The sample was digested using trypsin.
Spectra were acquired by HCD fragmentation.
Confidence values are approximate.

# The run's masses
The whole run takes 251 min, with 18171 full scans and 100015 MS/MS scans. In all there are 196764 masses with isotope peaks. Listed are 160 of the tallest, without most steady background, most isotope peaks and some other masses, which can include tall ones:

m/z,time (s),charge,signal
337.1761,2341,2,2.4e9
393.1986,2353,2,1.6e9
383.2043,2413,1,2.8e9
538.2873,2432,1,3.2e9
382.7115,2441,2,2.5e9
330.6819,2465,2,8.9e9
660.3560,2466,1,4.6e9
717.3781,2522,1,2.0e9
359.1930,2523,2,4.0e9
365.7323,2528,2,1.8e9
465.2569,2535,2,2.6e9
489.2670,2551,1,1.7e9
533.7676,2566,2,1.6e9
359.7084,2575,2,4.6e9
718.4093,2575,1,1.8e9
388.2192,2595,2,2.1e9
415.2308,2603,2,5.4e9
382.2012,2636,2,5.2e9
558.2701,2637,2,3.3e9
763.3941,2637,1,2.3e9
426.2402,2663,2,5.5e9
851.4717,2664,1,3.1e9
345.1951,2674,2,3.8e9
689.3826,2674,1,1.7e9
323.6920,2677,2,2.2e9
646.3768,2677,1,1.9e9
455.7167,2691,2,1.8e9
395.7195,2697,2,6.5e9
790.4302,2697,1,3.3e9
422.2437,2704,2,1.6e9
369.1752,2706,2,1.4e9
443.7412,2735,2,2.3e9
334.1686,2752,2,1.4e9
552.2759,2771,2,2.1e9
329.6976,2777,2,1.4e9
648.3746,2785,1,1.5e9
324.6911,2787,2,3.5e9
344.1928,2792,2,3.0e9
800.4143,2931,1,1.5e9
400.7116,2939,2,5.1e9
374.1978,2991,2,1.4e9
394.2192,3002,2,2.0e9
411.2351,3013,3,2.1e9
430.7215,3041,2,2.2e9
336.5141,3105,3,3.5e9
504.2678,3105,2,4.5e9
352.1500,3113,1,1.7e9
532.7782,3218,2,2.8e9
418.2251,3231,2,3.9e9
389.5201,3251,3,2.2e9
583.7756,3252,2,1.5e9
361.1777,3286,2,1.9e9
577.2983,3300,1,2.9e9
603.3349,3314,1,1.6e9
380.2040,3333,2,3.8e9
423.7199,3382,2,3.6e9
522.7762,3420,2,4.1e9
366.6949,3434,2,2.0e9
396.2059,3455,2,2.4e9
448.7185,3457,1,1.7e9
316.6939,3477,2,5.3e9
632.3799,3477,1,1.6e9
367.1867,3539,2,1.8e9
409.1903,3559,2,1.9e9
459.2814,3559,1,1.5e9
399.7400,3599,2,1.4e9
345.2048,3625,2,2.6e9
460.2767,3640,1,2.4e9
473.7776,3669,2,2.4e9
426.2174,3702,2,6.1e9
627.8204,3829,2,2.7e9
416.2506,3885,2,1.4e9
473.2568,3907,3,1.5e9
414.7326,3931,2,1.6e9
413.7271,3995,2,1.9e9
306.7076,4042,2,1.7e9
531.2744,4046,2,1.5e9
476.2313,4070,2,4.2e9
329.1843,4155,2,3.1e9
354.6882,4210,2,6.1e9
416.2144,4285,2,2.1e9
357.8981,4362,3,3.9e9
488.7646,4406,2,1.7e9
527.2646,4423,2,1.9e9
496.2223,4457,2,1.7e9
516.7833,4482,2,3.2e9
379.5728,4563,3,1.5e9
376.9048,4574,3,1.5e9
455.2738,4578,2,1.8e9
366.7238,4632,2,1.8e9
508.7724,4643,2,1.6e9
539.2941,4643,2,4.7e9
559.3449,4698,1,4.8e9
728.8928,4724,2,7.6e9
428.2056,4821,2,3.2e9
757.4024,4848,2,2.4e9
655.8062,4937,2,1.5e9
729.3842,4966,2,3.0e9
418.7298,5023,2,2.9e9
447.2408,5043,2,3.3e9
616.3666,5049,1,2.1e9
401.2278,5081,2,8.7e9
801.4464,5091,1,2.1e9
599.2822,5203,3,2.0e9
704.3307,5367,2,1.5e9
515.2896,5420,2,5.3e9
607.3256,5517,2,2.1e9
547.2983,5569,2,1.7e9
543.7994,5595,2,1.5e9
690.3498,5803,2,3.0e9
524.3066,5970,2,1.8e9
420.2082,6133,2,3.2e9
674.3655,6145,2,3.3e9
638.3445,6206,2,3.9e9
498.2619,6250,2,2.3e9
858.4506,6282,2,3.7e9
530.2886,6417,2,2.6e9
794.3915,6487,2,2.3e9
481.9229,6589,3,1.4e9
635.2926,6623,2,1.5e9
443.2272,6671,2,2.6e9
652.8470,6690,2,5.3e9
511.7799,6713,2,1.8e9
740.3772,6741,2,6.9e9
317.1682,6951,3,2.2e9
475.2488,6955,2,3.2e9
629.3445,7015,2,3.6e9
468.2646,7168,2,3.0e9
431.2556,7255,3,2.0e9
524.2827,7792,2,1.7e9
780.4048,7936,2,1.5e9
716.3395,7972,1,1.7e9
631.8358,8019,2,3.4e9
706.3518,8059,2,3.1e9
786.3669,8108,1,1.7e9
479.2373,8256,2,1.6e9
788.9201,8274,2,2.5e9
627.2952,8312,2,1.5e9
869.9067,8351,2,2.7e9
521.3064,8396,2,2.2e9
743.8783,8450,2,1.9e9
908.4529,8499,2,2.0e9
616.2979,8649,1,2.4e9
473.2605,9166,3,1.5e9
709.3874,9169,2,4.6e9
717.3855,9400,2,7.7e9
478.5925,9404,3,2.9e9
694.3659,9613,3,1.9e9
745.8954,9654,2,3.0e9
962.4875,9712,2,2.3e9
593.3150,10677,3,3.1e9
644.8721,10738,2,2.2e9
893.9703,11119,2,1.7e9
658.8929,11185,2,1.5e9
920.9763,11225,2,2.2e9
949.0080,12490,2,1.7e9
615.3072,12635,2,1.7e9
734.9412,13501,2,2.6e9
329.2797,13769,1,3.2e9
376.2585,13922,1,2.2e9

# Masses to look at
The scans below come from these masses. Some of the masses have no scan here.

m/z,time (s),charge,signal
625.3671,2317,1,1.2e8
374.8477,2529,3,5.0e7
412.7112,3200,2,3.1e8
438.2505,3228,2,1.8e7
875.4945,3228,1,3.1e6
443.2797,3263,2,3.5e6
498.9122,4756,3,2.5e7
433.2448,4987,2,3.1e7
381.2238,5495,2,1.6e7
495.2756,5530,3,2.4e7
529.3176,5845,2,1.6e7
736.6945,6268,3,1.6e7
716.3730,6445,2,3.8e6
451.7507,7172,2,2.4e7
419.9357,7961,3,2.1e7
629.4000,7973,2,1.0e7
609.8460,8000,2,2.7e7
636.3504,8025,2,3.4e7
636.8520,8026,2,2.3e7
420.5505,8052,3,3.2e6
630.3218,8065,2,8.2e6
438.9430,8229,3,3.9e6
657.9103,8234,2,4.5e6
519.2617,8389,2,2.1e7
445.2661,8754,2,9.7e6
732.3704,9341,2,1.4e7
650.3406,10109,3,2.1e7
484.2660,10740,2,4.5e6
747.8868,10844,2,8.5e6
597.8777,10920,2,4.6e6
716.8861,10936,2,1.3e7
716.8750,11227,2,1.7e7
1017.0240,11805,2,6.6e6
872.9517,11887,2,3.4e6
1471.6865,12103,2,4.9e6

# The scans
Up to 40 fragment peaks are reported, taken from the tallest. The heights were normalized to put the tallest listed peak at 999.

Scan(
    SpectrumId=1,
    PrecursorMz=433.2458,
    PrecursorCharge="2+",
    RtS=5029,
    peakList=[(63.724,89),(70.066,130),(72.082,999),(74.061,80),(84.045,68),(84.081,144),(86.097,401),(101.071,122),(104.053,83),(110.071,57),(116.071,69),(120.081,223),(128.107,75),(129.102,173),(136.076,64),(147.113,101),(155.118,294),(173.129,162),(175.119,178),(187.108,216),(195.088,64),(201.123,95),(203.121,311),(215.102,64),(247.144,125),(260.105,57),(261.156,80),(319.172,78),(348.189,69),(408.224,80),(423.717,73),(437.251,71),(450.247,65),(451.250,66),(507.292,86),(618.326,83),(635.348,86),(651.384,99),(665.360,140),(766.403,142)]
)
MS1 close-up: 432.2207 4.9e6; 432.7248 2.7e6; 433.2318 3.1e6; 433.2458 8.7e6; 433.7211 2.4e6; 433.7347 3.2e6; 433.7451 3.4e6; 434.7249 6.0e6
Likeliest peptide: VTGFLGSGK
Estimated probability: 90%
Also possible: none
Peak identities: 147.113 y1; 348.189 y4; 665.360 y7; 766.403 y8; 201.123 b2; 129.102 y1-H2O; 187.108 y2-NH3; 173.129 a2; 72.082 V immonium; 74.061 T immonium; 84.081 K-NH3 immonium; 86.097 L/I immonium; 120.081 F immonium

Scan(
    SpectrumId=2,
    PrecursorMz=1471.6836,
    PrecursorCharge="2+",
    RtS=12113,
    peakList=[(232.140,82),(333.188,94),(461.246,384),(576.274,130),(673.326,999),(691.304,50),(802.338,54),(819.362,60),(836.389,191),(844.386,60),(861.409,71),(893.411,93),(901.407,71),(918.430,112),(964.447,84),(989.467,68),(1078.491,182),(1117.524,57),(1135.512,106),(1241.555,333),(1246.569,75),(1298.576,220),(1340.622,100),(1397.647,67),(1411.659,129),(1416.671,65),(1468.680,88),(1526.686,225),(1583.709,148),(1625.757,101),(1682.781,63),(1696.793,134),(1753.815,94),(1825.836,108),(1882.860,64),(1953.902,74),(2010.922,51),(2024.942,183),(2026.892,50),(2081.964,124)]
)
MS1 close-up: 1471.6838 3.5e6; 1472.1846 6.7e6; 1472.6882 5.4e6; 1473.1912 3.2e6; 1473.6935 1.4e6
Likeliest peptide: AIC(+57.02)VSC(+57.02)AVAADLAYHGDEDEEKAAAKR with a sodium ion in place of a proton (+21.982 Da); the site is not settled
Estimated probability: 40%
Also possible: M(+15.99)ARMLWEGSGYQTVETC(+57.02)FIGISHPR (confidence 20%)
Different peptides fit this precursor.
Peak identities (top candidate): 1340.622 y12; 2010.922 y18; 2081.964 y19; 691.304 b6; 861.409 b8; 1117.524 y21-H2O^2; 1241.555 y23-NH3^2

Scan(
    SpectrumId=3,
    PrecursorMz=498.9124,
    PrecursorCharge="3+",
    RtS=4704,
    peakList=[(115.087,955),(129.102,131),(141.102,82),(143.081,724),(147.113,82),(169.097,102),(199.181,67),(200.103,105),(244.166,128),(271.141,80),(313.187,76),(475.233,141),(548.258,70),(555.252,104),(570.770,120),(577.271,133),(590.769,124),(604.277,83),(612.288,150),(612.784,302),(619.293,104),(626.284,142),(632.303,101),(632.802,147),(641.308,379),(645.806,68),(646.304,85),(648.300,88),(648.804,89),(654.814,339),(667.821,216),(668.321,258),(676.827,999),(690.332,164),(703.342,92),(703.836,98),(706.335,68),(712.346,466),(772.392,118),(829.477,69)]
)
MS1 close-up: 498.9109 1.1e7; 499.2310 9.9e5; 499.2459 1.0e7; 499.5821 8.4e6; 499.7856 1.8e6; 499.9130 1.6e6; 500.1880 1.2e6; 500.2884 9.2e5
Likeliest peptide: AAFREAKSHC(+57.02)APK, carrying a sodium ion in place of a proton (+21.982 Da) at an undetermined site
Estimated probability: 90%
Also possible: none
Peak identities: 147.113 y1; 244.166 y2; 475.233 y4; 612.288 y5; 676.827 y11^2; 712.346 y12^2; 143.081 b2; 668.321 b6; 590.769 b10^2; 626.284 b11^2; 129.102 y1-H2O; 667.821 y11-H2O^2; 703.342 y12-H2O^2; 703.836 y12-NH3^2; 115.087 a2; 141.102 int AP-CO; 169.097 int AP

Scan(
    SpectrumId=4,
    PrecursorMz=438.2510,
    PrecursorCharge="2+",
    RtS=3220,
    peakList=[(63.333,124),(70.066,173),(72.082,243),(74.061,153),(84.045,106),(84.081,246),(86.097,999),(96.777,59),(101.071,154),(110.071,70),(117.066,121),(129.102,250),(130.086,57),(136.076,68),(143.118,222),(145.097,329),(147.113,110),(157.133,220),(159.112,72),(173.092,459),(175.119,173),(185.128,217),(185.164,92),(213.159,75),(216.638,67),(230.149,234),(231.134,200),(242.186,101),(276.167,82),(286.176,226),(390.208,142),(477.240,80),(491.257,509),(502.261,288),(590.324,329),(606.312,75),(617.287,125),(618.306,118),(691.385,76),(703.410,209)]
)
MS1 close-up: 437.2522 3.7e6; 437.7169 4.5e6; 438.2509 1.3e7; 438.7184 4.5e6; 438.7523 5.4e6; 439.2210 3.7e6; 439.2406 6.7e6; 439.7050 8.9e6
Likeliest peptide: TALVTGGTR
Estimated probability: 99%
Also possible: none
Peak identities: 175.119 y1; 276.167 y2; 390.208 y4; 491.257 y5; 590.324 y6; 703.410 y7; 173.092 b2; 286.176 b3; 74.061 a1; 145.097 a2; 157.133 int AL-CO; 185.128 int AL; 185.164 int LV-CO; 213.159 int LV; 72.082 V immonium; 86.097 L/I immonium

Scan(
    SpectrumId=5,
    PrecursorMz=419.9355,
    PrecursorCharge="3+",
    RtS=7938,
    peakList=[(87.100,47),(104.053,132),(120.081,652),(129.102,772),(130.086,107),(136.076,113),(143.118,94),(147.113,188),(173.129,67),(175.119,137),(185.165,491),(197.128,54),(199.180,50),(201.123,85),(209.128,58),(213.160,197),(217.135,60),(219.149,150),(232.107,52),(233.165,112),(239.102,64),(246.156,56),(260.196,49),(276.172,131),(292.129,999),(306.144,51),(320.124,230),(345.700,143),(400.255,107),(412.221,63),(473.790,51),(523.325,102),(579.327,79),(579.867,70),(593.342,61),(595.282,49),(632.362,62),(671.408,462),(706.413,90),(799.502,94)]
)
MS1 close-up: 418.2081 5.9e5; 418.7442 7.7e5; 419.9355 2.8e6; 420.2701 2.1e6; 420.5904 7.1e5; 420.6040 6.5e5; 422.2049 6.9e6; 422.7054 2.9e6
Likeliest peptide: VLVFKPSQVLK
Estimated probability: 99%
Also possible: none
Peak identities: 147.113 y1; 260.196 y2; 671.408 y6; 799.502 y7; 400.255 y7^2; 473.790 y8^2; 523.325 y9^2; 579.867 y10^2; 213.160 b2; 129.102 y1-H2O; 130.086 y1-NH3; 185.165 a2; 412.221 int PSQV; 120.081 F immonium

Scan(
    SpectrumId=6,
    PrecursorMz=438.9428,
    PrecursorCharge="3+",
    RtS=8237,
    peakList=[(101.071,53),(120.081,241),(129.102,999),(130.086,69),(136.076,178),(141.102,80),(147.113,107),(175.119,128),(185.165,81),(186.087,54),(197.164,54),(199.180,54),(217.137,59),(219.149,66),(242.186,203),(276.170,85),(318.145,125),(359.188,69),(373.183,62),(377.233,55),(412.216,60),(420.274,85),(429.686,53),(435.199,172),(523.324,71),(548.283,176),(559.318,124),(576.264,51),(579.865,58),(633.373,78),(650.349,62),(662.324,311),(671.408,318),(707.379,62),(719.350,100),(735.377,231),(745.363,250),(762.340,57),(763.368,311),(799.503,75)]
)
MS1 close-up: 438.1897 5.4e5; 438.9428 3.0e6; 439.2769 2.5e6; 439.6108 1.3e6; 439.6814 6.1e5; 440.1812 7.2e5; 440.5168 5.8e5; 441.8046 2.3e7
Relative to scan 5, this peptide measures about 57.02 Da heavier. Shared peaks include scan 5's y1, y6, y7, y9^2 and y10^2.
Likeliest peptide: (+57.02)-VLVFKPSQVLK
Estimated probability: 85%
Also possible: none
Peak identities: 147.113 y1; 671.408 y6; 799.503 y7; 523.324 y9^2; 579.865 y10^2; 130.086 y1-NH3; 129.102 a1; 242.186 a2; 412.216 int PSQV; 101.071 Q immonium; 120.081 F immonium

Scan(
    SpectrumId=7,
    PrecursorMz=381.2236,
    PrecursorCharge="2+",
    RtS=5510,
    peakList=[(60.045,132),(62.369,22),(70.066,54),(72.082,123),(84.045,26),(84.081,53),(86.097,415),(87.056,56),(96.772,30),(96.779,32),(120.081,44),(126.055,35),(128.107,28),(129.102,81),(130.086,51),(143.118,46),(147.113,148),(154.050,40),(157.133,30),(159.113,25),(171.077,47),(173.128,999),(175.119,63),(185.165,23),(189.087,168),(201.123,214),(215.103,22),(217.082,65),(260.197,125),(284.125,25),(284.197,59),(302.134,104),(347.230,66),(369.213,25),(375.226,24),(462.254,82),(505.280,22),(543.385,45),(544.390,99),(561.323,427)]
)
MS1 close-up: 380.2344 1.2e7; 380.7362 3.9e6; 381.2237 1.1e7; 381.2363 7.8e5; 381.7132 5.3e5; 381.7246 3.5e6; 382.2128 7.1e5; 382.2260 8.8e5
Likeliest peptide: SLVDISK
Estimated probability: 65%
Also possible: none
Peak identities: 147.113 y1; 347.230 y3; 462.254 y4; 561.323 y5; 201.123 b2; 129.102 y1-H2O; 130.086 y1-NH3; 60.045 a1; 173.128 a2; 215.103 int VD; 72.082 V immonium; 84.081 K-NH3 immonium; 86.097 L/I immonium

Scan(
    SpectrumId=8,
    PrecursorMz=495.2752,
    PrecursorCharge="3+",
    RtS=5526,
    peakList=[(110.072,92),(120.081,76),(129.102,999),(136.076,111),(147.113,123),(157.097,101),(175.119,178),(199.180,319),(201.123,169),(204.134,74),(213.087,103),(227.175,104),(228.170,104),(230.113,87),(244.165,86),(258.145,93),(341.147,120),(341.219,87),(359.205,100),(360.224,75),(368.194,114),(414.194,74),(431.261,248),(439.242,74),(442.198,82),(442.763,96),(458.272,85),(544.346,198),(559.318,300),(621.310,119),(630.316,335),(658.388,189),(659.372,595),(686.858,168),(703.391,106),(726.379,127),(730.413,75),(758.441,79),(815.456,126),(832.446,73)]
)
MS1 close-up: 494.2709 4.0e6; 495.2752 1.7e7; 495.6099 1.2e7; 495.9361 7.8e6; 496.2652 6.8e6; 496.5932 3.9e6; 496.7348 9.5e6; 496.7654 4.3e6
Likeliest peptide: VKPDQTGVDLANVK
Estimated probability: 99%
Also possible: none
Peak identities: 147.113 y1; 360.224 y3; 431.261 y4; 544.346 y5; 659.372 y6; 758.441 y7; 815.456 y8; 228.170 b2; 726.379 b7; 129.102 y1-H2O; 258.145 int TGV; 341.147 int PDQ
Further peaks fit a co-eluting peptide: LLEDDNKVTVSPR, 3+, precursor 495.94. Ions: 175.119 y1; 227.175 b2; 359.205 y3; 458.272 y4; 559.318 y5; 658.388 y6

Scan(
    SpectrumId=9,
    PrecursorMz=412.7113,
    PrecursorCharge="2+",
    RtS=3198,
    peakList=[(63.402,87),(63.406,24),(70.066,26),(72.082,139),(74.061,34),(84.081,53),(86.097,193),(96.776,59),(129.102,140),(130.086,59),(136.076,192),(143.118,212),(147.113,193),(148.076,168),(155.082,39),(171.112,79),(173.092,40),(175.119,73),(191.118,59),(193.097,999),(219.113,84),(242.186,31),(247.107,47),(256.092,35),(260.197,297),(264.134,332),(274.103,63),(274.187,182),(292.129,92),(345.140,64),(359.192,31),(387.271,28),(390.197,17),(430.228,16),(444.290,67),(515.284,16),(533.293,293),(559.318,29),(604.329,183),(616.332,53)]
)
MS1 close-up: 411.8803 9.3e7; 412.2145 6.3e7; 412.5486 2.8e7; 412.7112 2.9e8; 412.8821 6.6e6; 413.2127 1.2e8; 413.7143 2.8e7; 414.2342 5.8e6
Likeliest peptide: GFSGESLK
Estimated probability: 25%
Also possible: none
Peak identities: 147.113 y1; 260.197 y2; 533.293 y5; 292.129 b3; 129.102 y1-H2O; 130.086 y1-NH3; 242.186 y2-H2O; 515.284 y5-H2O; 264.134 a3; 256.092 int SGE-H2O; 274.103 int SGE; 84.081 K-NH3 immonium; 86.097 L/I immonium

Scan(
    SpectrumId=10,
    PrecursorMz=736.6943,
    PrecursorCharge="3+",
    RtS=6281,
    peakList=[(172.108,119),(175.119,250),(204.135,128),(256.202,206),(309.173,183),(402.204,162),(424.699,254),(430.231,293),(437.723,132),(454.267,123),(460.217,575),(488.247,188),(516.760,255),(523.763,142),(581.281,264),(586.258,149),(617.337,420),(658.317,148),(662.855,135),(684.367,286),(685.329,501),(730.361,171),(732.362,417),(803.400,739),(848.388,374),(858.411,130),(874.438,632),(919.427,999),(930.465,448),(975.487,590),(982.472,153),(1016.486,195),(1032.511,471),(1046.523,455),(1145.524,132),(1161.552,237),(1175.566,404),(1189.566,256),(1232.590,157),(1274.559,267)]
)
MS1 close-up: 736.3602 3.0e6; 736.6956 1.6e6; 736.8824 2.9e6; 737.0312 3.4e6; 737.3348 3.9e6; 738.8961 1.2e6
Likeliest peptide: RLADAMNSAM(+15.99)GVESRLGEGAR isolated at M+1
Estimated probability: 30%
Also possible: none
Peak identities: 175.119 y1; 930.465 b9; 730.361 precursor-H2O^3

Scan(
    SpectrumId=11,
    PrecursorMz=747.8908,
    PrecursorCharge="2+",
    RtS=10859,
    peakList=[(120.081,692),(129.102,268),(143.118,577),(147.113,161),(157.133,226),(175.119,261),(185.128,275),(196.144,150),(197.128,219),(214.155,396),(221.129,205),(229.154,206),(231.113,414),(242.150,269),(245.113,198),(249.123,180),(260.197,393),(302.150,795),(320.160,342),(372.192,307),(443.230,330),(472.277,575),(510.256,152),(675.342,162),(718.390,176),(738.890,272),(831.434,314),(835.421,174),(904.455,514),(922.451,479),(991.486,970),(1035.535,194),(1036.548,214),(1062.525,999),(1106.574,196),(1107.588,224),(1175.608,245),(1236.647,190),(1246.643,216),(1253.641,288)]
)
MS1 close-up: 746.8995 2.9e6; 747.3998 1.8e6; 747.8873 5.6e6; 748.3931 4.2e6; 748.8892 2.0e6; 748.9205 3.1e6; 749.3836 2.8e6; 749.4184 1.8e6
Likeliest peptide: QLFALSEAYPDLK
Estimated probability: 90%
Also possible: none
Peak identities: 147.113 y1; 260.197 y2; 472.277 y4; 835.421 y7; 922.451 y8; 1035.535 y9; 1106.574 y10; 1253.641 y11; 242.150 b2; 129.102 y1-H2O; 372.192 b3-NH3; 443.230 b4-NH3; 214.155 a2; 738.890 precursor-H2O^2; 157.133 int AL-CO; 185.128 int AL; 120.081 F immonium

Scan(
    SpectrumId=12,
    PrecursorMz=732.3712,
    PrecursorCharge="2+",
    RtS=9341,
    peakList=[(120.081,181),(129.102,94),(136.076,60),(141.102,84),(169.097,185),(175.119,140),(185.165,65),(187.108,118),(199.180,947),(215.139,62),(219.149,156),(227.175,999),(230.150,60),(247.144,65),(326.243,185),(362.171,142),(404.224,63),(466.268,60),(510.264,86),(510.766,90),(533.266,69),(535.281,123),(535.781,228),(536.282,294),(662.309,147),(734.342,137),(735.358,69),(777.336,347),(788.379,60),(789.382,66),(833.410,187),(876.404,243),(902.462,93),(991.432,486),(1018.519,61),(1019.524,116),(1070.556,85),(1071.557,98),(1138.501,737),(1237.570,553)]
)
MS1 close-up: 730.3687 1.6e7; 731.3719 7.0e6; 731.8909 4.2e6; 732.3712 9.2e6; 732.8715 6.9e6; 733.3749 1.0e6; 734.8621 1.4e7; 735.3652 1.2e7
Likeliest peptide: LIVFDVDEETGAR
Estimated probability: 99%
Also possible: none
Peak identities: 175.119 y1; 404.224 y4; 533.266 y5; 662.309 y6; 777.336 y7; 876.404 y8; 991.432 y9; 1138.501 y10; 1237.570 y11; 227.175 b2; 326.243 b3; 199.180 a2; 219.149 int VF-CO; 247.144 int VF; 362.171 int VFD; 120.081 F immonium

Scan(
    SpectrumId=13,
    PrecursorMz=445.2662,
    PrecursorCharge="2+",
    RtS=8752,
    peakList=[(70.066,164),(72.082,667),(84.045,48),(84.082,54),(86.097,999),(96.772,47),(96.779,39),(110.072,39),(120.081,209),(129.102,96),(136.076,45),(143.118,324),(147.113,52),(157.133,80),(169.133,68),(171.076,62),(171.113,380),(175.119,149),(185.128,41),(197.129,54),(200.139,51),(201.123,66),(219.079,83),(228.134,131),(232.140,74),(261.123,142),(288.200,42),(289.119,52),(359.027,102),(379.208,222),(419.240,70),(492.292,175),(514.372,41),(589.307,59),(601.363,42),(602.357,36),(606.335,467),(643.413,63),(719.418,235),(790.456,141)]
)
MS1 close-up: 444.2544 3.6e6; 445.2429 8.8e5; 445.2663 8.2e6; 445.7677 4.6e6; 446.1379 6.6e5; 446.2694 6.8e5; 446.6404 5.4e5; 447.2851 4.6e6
Likeliest peptide: VAINIFGR
Estimated probability: 99%
Also possible: none
Peak identities: 175.119 y1; 232.140 y2; 379.208 y3; 492.292 y4; 606.335 y5; 719.418 y6; 790.456 y7; 171.113 b2; 589.307 y5-NH3; 143.118 a2; 157.133 int AI-CO; 185.128 int AI; 200.139 int IN-CO; 228.134 int IN; 72.082 V immonium; 86.097 L/I immonium; 120.081 F immonium

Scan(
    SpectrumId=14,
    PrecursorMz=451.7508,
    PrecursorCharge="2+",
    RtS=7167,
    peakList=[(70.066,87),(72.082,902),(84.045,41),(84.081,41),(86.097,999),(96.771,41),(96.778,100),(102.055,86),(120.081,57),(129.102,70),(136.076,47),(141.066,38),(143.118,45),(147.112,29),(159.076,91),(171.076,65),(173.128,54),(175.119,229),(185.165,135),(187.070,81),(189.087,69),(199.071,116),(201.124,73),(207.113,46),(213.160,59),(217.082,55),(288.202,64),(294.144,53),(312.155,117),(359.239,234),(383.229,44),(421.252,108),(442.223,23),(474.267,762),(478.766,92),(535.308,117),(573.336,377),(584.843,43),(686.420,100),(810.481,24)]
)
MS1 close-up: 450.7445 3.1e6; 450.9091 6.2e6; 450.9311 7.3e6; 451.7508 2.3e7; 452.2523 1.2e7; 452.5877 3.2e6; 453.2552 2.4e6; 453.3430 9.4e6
Likeliest peptide: ESLVDAIR
Estimated probability: 98%
Also possible: none
Peak identities: 175.119 y1; 288.202 y2; 359.239 y3; 474.267 y4; 573.336 y5; 686.420 y6; 217.082 b2; 199.071 b2-H2O; 312.155 b3-H2O; 102.055 a1; 189.087 a2; 159.076 int DA-CO; 173.128 int SL-CO; 185.165 int LV-CO; 187.070 int DA; 201.124 int SL; 213.160 int LV; 72.082 V immonium; 84.045 E-H2O immonium; 86.097 L/I immonium

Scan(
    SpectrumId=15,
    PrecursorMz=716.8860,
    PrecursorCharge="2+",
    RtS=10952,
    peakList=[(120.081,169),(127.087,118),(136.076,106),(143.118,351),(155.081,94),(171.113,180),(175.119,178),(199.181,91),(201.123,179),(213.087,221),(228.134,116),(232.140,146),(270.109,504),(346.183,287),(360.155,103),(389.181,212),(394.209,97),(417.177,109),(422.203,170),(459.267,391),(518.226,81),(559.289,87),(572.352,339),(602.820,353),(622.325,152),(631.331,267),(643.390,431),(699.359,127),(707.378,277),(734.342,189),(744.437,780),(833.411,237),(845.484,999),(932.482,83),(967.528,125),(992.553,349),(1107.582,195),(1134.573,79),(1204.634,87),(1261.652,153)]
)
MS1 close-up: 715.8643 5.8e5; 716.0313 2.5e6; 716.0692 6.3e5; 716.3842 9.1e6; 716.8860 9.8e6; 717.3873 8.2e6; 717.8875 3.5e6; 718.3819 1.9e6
Likeliest peptide: GLGPDFTTALLNGR isolated at M+1
Estimated probability: 99%
Also possible: none
Peak identities: 175.119 y1; 232.140 y2; 346.183 y3; 459.267 y4; 572.352 y5; 643.390 y6; 744.437 y7; 845.484 y8; 992.553 y9; 1107.582 y10; 1204.634 y11; 602.820 y11^2; 1261.652 y12; 631.331 y12^2; 171.113 b2; 228.134 b3; 622.325 y12-H2O^2; 422.203 b5-H2O; 143.118 a2; 707.378 precursor-H2O^2; 127.087 int GP-CO; 155.081 int GP; 213.087 int PD; 270.109 int GPD; 360.155 int PDF; 417.177 int GPDF; 120.081 F immonium

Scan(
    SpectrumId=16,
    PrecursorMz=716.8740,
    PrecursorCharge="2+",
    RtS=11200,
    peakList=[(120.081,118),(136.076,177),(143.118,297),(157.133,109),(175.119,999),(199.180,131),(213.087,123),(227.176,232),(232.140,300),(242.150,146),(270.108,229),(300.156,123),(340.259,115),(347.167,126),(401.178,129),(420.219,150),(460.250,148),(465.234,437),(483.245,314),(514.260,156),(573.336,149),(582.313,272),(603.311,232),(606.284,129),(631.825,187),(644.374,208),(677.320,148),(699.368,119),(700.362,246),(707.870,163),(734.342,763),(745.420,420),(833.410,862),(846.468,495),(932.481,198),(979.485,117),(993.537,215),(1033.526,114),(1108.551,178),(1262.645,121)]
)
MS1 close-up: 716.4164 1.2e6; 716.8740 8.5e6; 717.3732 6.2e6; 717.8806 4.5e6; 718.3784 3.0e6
Likeliest peptide: GLGPDFTTALLN(+0.98)GR
Estimated probability: 99%
Also possible: none
Peak identities: 175.119 y1; 232.140 y2; 347.167 y3; 460.250 y4; 573.336 y5; 644.374 y6; 745.420 y7; 846.468 y8; 993.537 y9; 603.311 y11^2; 1262.645 y12; 631.825 y12^2; 143.118 a2; 707.870 precursor-H2O^2; 199.180 int LL-CO; 213.087 int PD; 227.176 int LL; 270.108 int GPD; 120.081 F immonium

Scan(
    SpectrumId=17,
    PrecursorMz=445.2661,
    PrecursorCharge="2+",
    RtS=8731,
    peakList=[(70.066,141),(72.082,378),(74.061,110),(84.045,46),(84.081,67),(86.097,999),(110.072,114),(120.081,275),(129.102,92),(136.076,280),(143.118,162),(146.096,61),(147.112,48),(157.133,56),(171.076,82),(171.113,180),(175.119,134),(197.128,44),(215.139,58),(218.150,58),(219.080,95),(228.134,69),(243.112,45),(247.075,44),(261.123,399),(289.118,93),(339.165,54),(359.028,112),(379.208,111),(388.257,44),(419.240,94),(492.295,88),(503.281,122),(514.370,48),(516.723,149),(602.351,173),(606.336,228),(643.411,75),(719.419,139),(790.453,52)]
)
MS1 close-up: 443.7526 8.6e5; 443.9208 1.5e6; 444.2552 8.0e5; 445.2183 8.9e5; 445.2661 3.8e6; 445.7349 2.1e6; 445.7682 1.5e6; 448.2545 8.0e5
The same precursor as scan 13 and at about the same time. Shared peaks include that scan's b2, y1, y3, y4, y5, y6 and y7.
Likeliest peptide: VAINIFGR
Estimated probability: 99%
Also possible: none
Peak identities: 175.119 y1; 379.208 y3; 492.295 y4; 606.336 y5; 719.419 y6; 790.453 y7; 171.113 b2; 143.118 a2; 228.134 int IN; 72.082 V immonium; 86.097 L/I immonium; 120.081 F immonium

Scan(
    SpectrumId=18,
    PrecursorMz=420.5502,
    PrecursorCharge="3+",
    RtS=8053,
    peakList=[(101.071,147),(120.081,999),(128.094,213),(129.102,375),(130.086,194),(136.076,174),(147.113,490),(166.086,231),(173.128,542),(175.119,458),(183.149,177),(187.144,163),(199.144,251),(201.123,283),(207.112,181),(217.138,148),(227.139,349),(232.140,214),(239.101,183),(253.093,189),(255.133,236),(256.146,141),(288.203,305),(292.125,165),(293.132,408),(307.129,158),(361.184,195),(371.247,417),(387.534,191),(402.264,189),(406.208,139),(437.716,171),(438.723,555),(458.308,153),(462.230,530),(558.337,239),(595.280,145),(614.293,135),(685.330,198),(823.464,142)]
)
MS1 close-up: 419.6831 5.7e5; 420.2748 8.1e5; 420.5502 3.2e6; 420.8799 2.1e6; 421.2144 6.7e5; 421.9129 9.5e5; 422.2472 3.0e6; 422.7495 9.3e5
Likeliest peptide: DHTLFALTEGR
Estimated probability: 99%
Also possible: none
Peak identities: 175.119 y1; 232.140 y2; 361.184 y3; 462.230 y4; 253.093 b2; 614.293 b5; 685.330 b6; 120.081 F immonium

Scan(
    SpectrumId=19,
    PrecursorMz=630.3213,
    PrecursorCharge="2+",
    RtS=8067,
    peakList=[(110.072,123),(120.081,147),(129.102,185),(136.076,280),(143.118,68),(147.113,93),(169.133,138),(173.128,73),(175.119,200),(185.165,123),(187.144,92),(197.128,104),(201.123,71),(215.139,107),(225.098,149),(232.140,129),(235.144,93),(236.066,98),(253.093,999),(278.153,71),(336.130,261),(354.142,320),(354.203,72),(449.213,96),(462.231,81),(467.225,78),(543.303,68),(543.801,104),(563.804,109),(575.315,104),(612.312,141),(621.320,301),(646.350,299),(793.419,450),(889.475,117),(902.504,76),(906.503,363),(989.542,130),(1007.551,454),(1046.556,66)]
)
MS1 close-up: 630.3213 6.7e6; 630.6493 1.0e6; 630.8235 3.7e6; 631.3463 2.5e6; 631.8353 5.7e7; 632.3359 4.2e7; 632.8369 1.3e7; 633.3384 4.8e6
Same neutral mass as scan 18, at another charge and at about the same time. Shared peaks include scan 18's b2, y1, y2 and y4.
Likeliest peptide: DHTLFALTEGR
Estimated probability: 99%
Also possible: none
Peak identities: 175.119 y1; 232.140 y2; 462.231 y4; 575.315 y5; 646.350 y6; 793.419 y7; 906.503 y8; 1007.551 y9; 253.093 b2; 354.142 b3; 467.225 b4; 889.475 y8-NH3; 989.542 y9-H2O; 563.804 y10-H2O^2; 336.130 b3-H2O; 449.213 b4-H2O; 225.098 a2; 621.320 precursor-H2O^2; 187.144 int TL-CO; 197.128 int TL-H2O; 215.139 int TL; 110.072 H immonium; 120.081 F immonium

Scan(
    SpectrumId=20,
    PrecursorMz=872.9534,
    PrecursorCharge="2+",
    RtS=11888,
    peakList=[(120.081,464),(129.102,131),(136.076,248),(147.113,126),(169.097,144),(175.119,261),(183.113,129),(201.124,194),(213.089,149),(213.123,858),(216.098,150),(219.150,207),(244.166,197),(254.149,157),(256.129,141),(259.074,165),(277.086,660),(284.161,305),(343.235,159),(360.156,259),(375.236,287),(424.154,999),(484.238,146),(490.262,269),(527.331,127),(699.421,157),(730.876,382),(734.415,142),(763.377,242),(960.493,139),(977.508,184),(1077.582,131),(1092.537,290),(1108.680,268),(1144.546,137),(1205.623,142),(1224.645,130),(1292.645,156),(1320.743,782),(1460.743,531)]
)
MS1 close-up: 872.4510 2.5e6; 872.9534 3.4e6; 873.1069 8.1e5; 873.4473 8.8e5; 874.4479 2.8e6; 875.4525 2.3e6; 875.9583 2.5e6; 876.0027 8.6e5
Likeliest peptide: M(+15.99)EFPDPVIELAIEPK isolated at M+1
Estimated probability: 55%
Also possible: none
Peak identities: 147.113 y1; 244.166 y2; 1320.743 y12; 734.415 y13^2; 277.086 b2; 424.154 b3; 129.102 y1-H2O; 213.089 b2-CH4SO; 259.074 b2-H2O; 360.156 b3-CH4SO; 120.081 F immonium

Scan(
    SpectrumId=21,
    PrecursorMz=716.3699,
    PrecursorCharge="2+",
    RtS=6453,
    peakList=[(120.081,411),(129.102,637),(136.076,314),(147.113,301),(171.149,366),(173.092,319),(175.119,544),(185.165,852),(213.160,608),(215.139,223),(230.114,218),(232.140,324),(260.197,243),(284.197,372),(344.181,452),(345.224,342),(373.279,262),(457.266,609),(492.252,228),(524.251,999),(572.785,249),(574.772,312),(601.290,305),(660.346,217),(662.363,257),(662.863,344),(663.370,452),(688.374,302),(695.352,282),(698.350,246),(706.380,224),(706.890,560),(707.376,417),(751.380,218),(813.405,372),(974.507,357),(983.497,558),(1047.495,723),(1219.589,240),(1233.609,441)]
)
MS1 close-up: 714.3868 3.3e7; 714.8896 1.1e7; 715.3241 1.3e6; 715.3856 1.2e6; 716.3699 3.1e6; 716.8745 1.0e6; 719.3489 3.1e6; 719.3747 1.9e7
Likeliest peptide: VIATPDM(+15.99)M(+15.99)PLVGR
Estimated probability: 70%
Also possible: none
Peak identities: 175.119 y1; 232.140 y2; 688.374 y6; 1047.495 y9; 524.251 y9^2; 574.772 y10^2; 1219.589 y11; 213.160 b2; 284.197 b3; 983.497 y9-CH4SO; 492.252 y9-CH4SO^2; 601.290 y11-H2O^2; 185.165 a2

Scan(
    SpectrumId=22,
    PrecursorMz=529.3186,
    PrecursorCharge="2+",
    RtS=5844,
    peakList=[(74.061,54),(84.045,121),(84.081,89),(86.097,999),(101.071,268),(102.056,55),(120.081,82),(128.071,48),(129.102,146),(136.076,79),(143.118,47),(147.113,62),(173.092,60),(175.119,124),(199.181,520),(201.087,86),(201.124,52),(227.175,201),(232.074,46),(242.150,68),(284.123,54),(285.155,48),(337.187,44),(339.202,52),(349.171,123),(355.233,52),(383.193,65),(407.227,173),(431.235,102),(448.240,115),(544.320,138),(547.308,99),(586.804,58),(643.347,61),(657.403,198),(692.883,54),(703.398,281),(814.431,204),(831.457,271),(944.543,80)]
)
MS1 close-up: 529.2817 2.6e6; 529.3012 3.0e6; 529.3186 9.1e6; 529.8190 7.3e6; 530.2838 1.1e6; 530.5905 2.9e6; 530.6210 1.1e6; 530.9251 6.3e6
Likeliest peptide: ILQGVVVSDK
Estimated probability: 99%
Also possible: none
Peak identities: 147.113 y1; 349.171 y3; 448.240 y4; 547.308 y5; 703.398 y7; 831.457 y8; 944.543 y9; 227.175 b2; 355.233 b3; 129.102 y1-H2O; 814.431 y8-NH3; 407.227 y8-H2O^2; 199.181 a2; 242.150 int LQ; 285.155 int QGV; 84.045 Q-NH3 immonium; 84.081 K-NH3 immonium; 86.097 L/I immonium; 101.071 Q immonium

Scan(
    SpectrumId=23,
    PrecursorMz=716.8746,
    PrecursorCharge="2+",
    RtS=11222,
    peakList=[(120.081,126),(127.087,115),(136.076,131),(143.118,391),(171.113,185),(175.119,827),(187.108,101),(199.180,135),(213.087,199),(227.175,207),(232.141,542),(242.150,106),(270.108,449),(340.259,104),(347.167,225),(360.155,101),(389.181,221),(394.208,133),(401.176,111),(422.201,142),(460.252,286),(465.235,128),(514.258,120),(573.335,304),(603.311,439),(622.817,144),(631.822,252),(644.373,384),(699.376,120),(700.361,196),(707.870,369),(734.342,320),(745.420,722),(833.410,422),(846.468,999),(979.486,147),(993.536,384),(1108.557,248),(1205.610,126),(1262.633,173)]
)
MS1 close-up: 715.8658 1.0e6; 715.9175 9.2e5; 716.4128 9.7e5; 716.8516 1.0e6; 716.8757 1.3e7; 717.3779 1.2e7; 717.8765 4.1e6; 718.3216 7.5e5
The same precursor as scan 16 and at about the same time. Recurring here: scan 16's y5, y6, y7, y8, y9, y11^2, y12 and y12^2.
Likeliest peptide: GLGPDFTTALLN(+0.98)GR
Estimated probability: 99%
Also possible: none
Peak identities: 175.119 y1; 232.141 y2; 347.167 y3; 460.252 y4; 573.335 y5; 644.373 y6; 745.420 y7; 846.468 y8; 993.536 y9; 1108.557 y10; 1205.610 y11; 603.311 y11^2; 1262.633 y12; 631.822 y12^2; 171.113 b2; 622.817 y12-H2O^2; 422.201 b5-H2O; 143.118 a2; 707.870 precursor-H2O^2; 199.180 int LL-CO; 213.087 int PD; 227.175 int LL; 270.108 int GPD; 360.155 int PDF; 120.081 F immonium

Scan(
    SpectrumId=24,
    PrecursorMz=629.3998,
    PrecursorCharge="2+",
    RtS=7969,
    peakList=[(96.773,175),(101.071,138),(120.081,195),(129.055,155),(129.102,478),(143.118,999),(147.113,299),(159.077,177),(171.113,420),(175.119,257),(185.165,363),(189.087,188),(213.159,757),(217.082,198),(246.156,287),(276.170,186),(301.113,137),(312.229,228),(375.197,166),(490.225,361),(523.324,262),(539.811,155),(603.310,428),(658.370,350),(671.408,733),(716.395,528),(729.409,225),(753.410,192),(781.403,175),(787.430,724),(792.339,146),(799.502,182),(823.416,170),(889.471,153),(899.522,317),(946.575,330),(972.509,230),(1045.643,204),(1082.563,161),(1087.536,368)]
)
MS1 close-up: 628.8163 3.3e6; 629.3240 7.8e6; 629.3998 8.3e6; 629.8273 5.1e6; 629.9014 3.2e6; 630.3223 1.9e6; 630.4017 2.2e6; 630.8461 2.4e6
Same neutral mass as scan 5, in a different charge state. Shared peaks include that scan's b2, y1, y6, y7 and y9^2.
Likeliest peptide: VLVFKPSQVLK
Estimated probability: 99%
Also possible: none
Peak identities: 147.113 y1; 671.408 y6; 799.502 y7; 946.575 y8; 1045.643 y9; 523.324 y9^2; 213.159 b2; 312.229 b3; 129.102 y1-H2O; 185.165 a2; 101.071 Q immonium; 120.081 F immonium

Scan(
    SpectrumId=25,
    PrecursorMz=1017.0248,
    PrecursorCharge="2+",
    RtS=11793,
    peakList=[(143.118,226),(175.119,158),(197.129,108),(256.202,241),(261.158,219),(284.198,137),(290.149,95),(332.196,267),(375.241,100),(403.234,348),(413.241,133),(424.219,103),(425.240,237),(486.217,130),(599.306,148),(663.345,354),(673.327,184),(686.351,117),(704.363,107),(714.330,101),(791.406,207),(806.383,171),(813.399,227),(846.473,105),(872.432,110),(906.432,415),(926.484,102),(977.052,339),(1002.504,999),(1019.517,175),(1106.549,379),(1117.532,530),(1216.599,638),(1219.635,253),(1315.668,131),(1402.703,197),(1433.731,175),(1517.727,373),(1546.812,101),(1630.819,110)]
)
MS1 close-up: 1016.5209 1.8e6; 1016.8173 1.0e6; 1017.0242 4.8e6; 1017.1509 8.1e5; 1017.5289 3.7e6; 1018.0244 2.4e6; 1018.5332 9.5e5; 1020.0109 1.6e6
Likeliest peptide: IAGIDEEIMKTALAQ(+0.98)ASGGR isolated at M+1
Estimated probability: 50%
Also possible: MSALTSLSSPGAAVDRPSQR isolated at M+2 (confidence 15%)
Peak identities (top candidate): 175.119 y1; 1433.731 y14; 599.306 b6; 872.432 b17^2

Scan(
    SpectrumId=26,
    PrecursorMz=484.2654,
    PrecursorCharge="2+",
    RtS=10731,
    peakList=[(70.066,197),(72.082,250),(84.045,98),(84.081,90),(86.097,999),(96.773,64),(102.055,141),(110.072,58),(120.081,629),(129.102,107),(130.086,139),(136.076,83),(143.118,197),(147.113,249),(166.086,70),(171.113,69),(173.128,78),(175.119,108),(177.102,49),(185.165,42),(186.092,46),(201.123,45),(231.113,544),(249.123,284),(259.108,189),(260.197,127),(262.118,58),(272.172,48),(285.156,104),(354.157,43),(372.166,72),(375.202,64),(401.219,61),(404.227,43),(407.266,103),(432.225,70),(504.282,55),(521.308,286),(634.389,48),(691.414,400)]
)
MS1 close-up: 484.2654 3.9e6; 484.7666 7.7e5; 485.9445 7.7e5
Likeliest peptide: EFGLNFLK
Estimated probability: 99%
Also possible: none
Peak identities: 147.113 y1; 260.197 y2; 407.266 y3; 521.308 y4; 634.389 y5; 691.414 y6; 129.102 y1-H2O; 130.086 y1-NH3; 504.282 y4-NH3; 259.108 b2-H2O; 102.055 a1; 249.123 a2; 143.118 int GL-CO; 171.113 int GL; 262.118 int NF; 285.156 int GLN; 375.202 int LNF; 432.225 int FGLN; 84.045 E-H2O immonium; 84.081 K-NH3 immonium; 86.097 L/I immonium; 120.081 F immonium

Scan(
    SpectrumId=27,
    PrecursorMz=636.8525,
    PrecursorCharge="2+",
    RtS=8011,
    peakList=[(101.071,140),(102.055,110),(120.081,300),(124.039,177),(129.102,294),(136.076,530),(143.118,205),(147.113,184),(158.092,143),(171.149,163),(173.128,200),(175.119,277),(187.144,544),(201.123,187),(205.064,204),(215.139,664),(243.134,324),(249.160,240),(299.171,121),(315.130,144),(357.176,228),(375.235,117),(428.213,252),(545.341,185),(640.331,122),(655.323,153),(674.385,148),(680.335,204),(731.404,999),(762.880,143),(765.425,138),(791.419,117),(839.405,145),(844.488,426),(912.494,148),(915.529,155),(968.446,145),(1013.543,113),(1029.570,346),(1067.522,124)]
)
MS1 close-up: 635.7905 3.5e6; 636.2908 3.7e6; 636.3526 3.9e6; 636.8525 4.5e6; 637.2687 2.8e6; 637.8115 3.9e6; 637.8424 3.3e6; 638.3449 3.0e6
Likeliest peptide: IENALGDAILSR isolated at M+1
Estimated probability: 99%
Also possible: none
Peak identities: 175.119 y1; 375.235 y3; 674.385 y6; 731.404 y7; 844.488 y8; 915.529 y9; 1029.570 y10; 243.134 b2; 357.176 b3; 428.213 b4; 158.092 y1-NH3; 215.139 a2; 173.128 int LS-CO; 201.123 int LS; 299.171 int NAL; 315.130 int ENA; 102.055 E immonium

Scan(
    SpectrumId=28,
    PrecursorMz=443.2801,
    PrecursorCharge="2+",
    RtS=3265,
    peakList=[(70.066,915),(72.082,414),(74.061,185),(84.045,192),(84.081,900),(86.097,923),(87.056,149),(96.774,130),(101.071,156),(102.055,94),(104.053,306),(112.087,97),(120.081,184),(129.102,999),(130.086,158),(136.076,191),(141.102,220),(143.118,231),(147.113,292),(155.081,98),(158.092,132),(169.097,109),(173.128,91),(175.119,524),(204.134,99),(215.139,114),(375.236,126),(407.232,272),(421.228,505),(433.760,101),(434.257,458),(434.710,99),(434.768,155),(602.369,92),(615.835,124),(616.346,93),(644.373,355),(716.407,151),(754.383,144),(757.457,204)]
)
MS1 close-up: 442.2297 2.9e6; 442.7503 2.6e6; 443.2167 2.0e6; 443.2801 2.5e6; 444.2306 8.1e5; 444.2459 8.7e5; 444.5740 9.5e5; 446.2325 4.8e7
Likeliest peptide: KIEQIVR
Estimated probability: 75%
Also possible: KLDLLQR (confidence 20%)
Different peptides fit this precursor.
Peak identities (top candidate): 175.119 y1; 644.373 y5; 757.457 y6; 158.092 y1-NH3; 434.768 precursor-NH3^2; 72.082 V immonium; 84.045 E-H2O immonium; 84.081 K-NH3 immonium; 86.097 L/I immonium; 101.071 Q immonium; 102.055 E immonium; 112.087 R-NH3 immonium

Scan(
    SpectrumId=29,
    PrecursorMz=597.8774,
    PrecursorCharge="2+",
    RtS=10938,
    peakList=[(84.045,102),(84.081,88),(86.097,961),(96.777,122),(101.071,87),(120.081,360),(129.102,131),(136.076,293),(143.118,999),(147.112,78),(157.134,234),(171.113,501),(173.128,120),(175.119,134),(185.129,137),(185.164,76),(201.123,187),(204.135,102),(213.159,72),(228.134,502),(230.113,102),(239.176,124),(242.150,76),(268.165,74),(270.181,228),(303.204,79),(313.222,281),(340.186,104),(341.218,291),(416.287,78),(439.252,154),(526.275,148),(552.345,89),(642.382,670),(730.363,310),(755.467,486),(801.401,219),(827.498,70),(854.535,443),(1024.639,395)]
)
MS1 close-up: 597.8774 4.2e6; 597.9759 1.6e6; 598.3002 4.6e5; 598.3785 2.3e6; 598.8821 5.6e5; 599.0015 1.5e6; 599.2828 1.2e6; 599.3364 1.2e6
Likeliest peptide: AVGLVLPELVGK
Estimated probability: 99%
Also possible: none
Peak identities: 147.112 y1; 204.135 y2; 303.204 y3; 416.287 y4; 642.382 y6; 755.467 y7; 854.535 y8; 1024.639 y10; 171.113 b2; 228.134 b3; 341.218 b4; 129.102 y1-H2O; 143.118 a2; 313.222 a4; 185.164 int LV-CO; 213.159 int LV; 270.181 int VGL; 340.186 int LPE; 439.252 int VLPE; 84.045 E-H2O immonium; 84.081 K-NH3 immonium; 86.097 L/I immonium

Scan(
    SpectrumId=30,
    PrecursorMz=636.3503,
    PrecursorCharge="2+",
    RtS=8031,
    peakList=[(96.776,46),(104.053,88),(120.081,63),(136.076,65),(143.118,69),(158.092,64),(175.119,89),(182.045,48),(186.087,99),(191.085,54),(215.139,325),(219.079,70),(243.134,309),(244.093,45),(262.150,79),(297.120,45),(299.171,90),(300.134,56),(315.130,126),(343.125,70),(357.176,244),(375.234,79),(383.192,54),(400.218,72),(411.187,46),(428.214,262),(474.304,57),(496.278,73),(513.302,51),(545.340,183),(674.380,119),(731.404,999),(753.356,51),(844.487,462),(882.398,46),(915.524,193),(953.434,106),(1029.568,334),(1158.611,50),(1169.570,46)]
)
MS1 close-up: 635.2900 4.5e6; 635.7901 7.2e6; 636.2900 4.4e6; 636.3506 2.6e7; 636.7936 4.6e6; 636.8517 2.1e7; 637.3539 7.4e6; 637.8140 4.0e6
Likeliest peptide: IENALGDAILSR
Estimated probability: 99%
Also possible: none
Peak identities: 175.119 y1; 262.150 y2; 375.234 y3; 674.380 y6; 731.404 y7; 844.487 y8; 915.524 y9; 1029.568 y10; 1158.611 y11; 243.134 b2; 357.176 b3; 428.214 b4; 158.092 y1-NH3; 411.187 b4-NH3; 215.139 a2; 400.218 a4; 186.087 int NA; 244.093 int EN; 297.120 int ENA-H2O; 299.171 int NAL; 315.130 int ENA

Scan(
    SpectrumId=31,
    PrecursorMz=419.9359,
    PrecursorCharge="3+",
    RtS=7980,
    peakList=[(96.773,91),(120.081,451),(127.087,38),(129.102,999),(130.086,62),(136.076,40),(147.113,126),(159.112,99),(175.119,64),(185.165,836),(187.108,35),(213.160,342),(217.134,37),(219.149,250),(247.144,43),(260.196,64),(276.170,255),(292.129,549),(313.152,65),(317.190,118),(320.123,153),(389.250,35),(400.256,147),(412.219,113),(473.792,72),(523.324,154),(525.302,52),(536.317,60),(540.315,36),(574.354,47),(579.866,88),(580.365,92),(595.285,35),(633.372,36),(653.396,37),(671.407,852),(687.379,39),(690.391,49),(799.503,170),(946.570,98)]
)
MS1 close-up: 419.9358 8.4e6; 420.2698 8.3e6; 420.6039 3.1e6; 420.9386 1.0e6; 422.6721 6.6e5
Same neutral mass as scan 24, in a different charge state and at about the same time. The peaks in common include scan 24's b2, y1, y6, y7, y8 and y9^2.
Likeliest peptide: VLVFKPSQVLK
Estimated probability: 99%
Also possible: none
Peak identities: 147.113 y1; 260.196 y2; 574.354 y5; 671.407 y6; 799.503 y7; 400.256 y7^2; 946.570 y8; 473.792 y8^2; 523.324 y9^2; 579.866 y10^2; 213.160 b2; 129.102 y1-H2O; 130.086 y1-NH3; 653.396 y6-H2O; 185.165 a2; 219.149 int VF-CO; 247.144 int VF; 276.170 int FK; 313.152 int PSQ; 412.219 int PSQV; 525.302 int PSQVL; 120.081 F immonium; 580.365 y10^2 M+1

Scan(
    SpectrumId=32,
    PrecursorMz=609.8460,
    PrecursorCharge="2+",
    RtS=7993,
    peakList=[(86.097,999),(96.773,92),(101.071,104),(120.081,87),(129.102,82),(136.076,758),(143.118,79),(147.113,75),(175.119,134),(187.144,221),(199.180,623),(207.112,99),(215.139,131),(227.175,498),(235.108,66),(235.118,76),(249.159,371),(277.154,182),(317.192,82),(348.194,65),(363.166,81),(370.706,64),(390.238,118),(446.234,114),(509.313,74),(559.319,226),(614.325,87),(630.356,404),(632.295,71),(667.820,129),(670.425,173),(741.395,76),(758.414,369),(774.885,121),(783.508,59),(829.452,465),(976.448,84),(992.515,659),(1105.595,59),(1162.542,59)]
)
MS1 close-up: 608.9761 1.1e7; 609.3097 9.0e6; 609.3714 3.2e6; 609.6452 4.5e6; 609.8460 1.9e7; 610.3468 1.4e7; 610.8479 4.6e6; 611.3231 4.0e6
Likeliest peptide: ILYAQALEAAR
Estimated probability: 99%
Also possible: none
Peak identities: 175.119 y1; 317.192 y3; 446.234 y4; 559.319 y5; 630.356 y6; 758.414 y7; 829.452 y8; 992.515 y9; 1105.595 y10; 227.175 b2; 390.238 b3; 741.395 y7-NH3; 370.706 y7-H2O^2; 199.180 a2; 207.112 int YA-CO; 235.108 int YA; 249.159 int LY-CO; 277.154 int LY; 348.194 int LYA; 363.166 int YAQ; 86.097 L/I immonium; 101.071 Q immonium; 136.076 Y immonium

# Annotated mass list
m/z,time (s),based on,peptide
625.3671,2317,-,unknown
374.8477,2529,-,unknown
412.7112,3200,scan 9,GFSGESLK (only a guess)
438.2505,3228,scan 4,TALVTGGTR
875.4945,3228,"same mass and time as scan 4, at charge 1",TALVTGGTR
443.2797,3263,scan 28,KIEQIVR (uncertain)
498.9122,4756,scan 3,AAFREAKSHC(+57.02)APK with a sodium ion in place of a proton (+21.982 Da) (unlocalised)
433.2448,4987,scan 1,VTGFLGSGK
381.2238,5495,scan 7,SLVDISK (uncertain)
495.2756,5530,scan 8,VKPDQTGVDLANVK
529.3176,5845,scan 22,ILQGVVVSDK
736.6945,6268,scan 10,RLADAMNSAM(+15.99)GVESRLGEGAR isolated at M+1 (only a guess)
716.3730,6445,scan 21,VIATPDM(+15.99)M(+15.99)PLVGR (uncertain)
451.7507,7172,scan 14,ESLVDAIR
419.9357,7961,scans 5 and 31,VLVFKPSQVLK
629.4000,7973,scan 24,VLVFKPSQVLK
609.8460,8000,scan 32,ILYAQALEAAR
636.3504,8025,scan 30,IENALGDAILSR
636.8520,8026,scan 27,IENALGDAILSR isolated at M+1
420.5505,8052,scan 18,DHTLFALTEGR
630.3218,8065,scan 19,DHTLFALTEGR
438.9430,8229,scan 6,(+57.02)-VLVFKPSQVLK
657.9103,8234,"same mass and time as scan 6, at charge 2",(+57.02)-VLVFKPSQVLK
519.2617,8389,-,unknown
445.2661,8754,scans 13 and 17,VAINIFGR
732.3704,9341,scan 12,LIVFDVDEETGAR
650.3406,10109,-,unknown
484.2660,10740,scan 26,EFGLNFLK
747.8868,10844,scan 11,QLFALSEAYPDLK
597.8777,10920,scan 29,AVGLVLPELVGK
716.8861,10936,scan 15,GLGPDFTTALLNGR isolated at M+1
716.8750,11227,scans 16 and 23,GLGPDFTTALLN(+0.98)GR
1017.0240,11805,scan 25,IAGIDEEIMKTALAQ(+0.98)ASGGR isolated at M+1 (uncertain)
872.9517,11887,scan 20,M(+15.99)EFPDPVIELAIEPK isolated at M+1 (uncertain)
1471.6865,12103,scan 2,"AIC(+57.02)VSC(+57.02)AVAADLAYHGDEDEEKAAAKR plus a sodium ion in place of a proton (+21.982 Da), site not determined (only a guess)"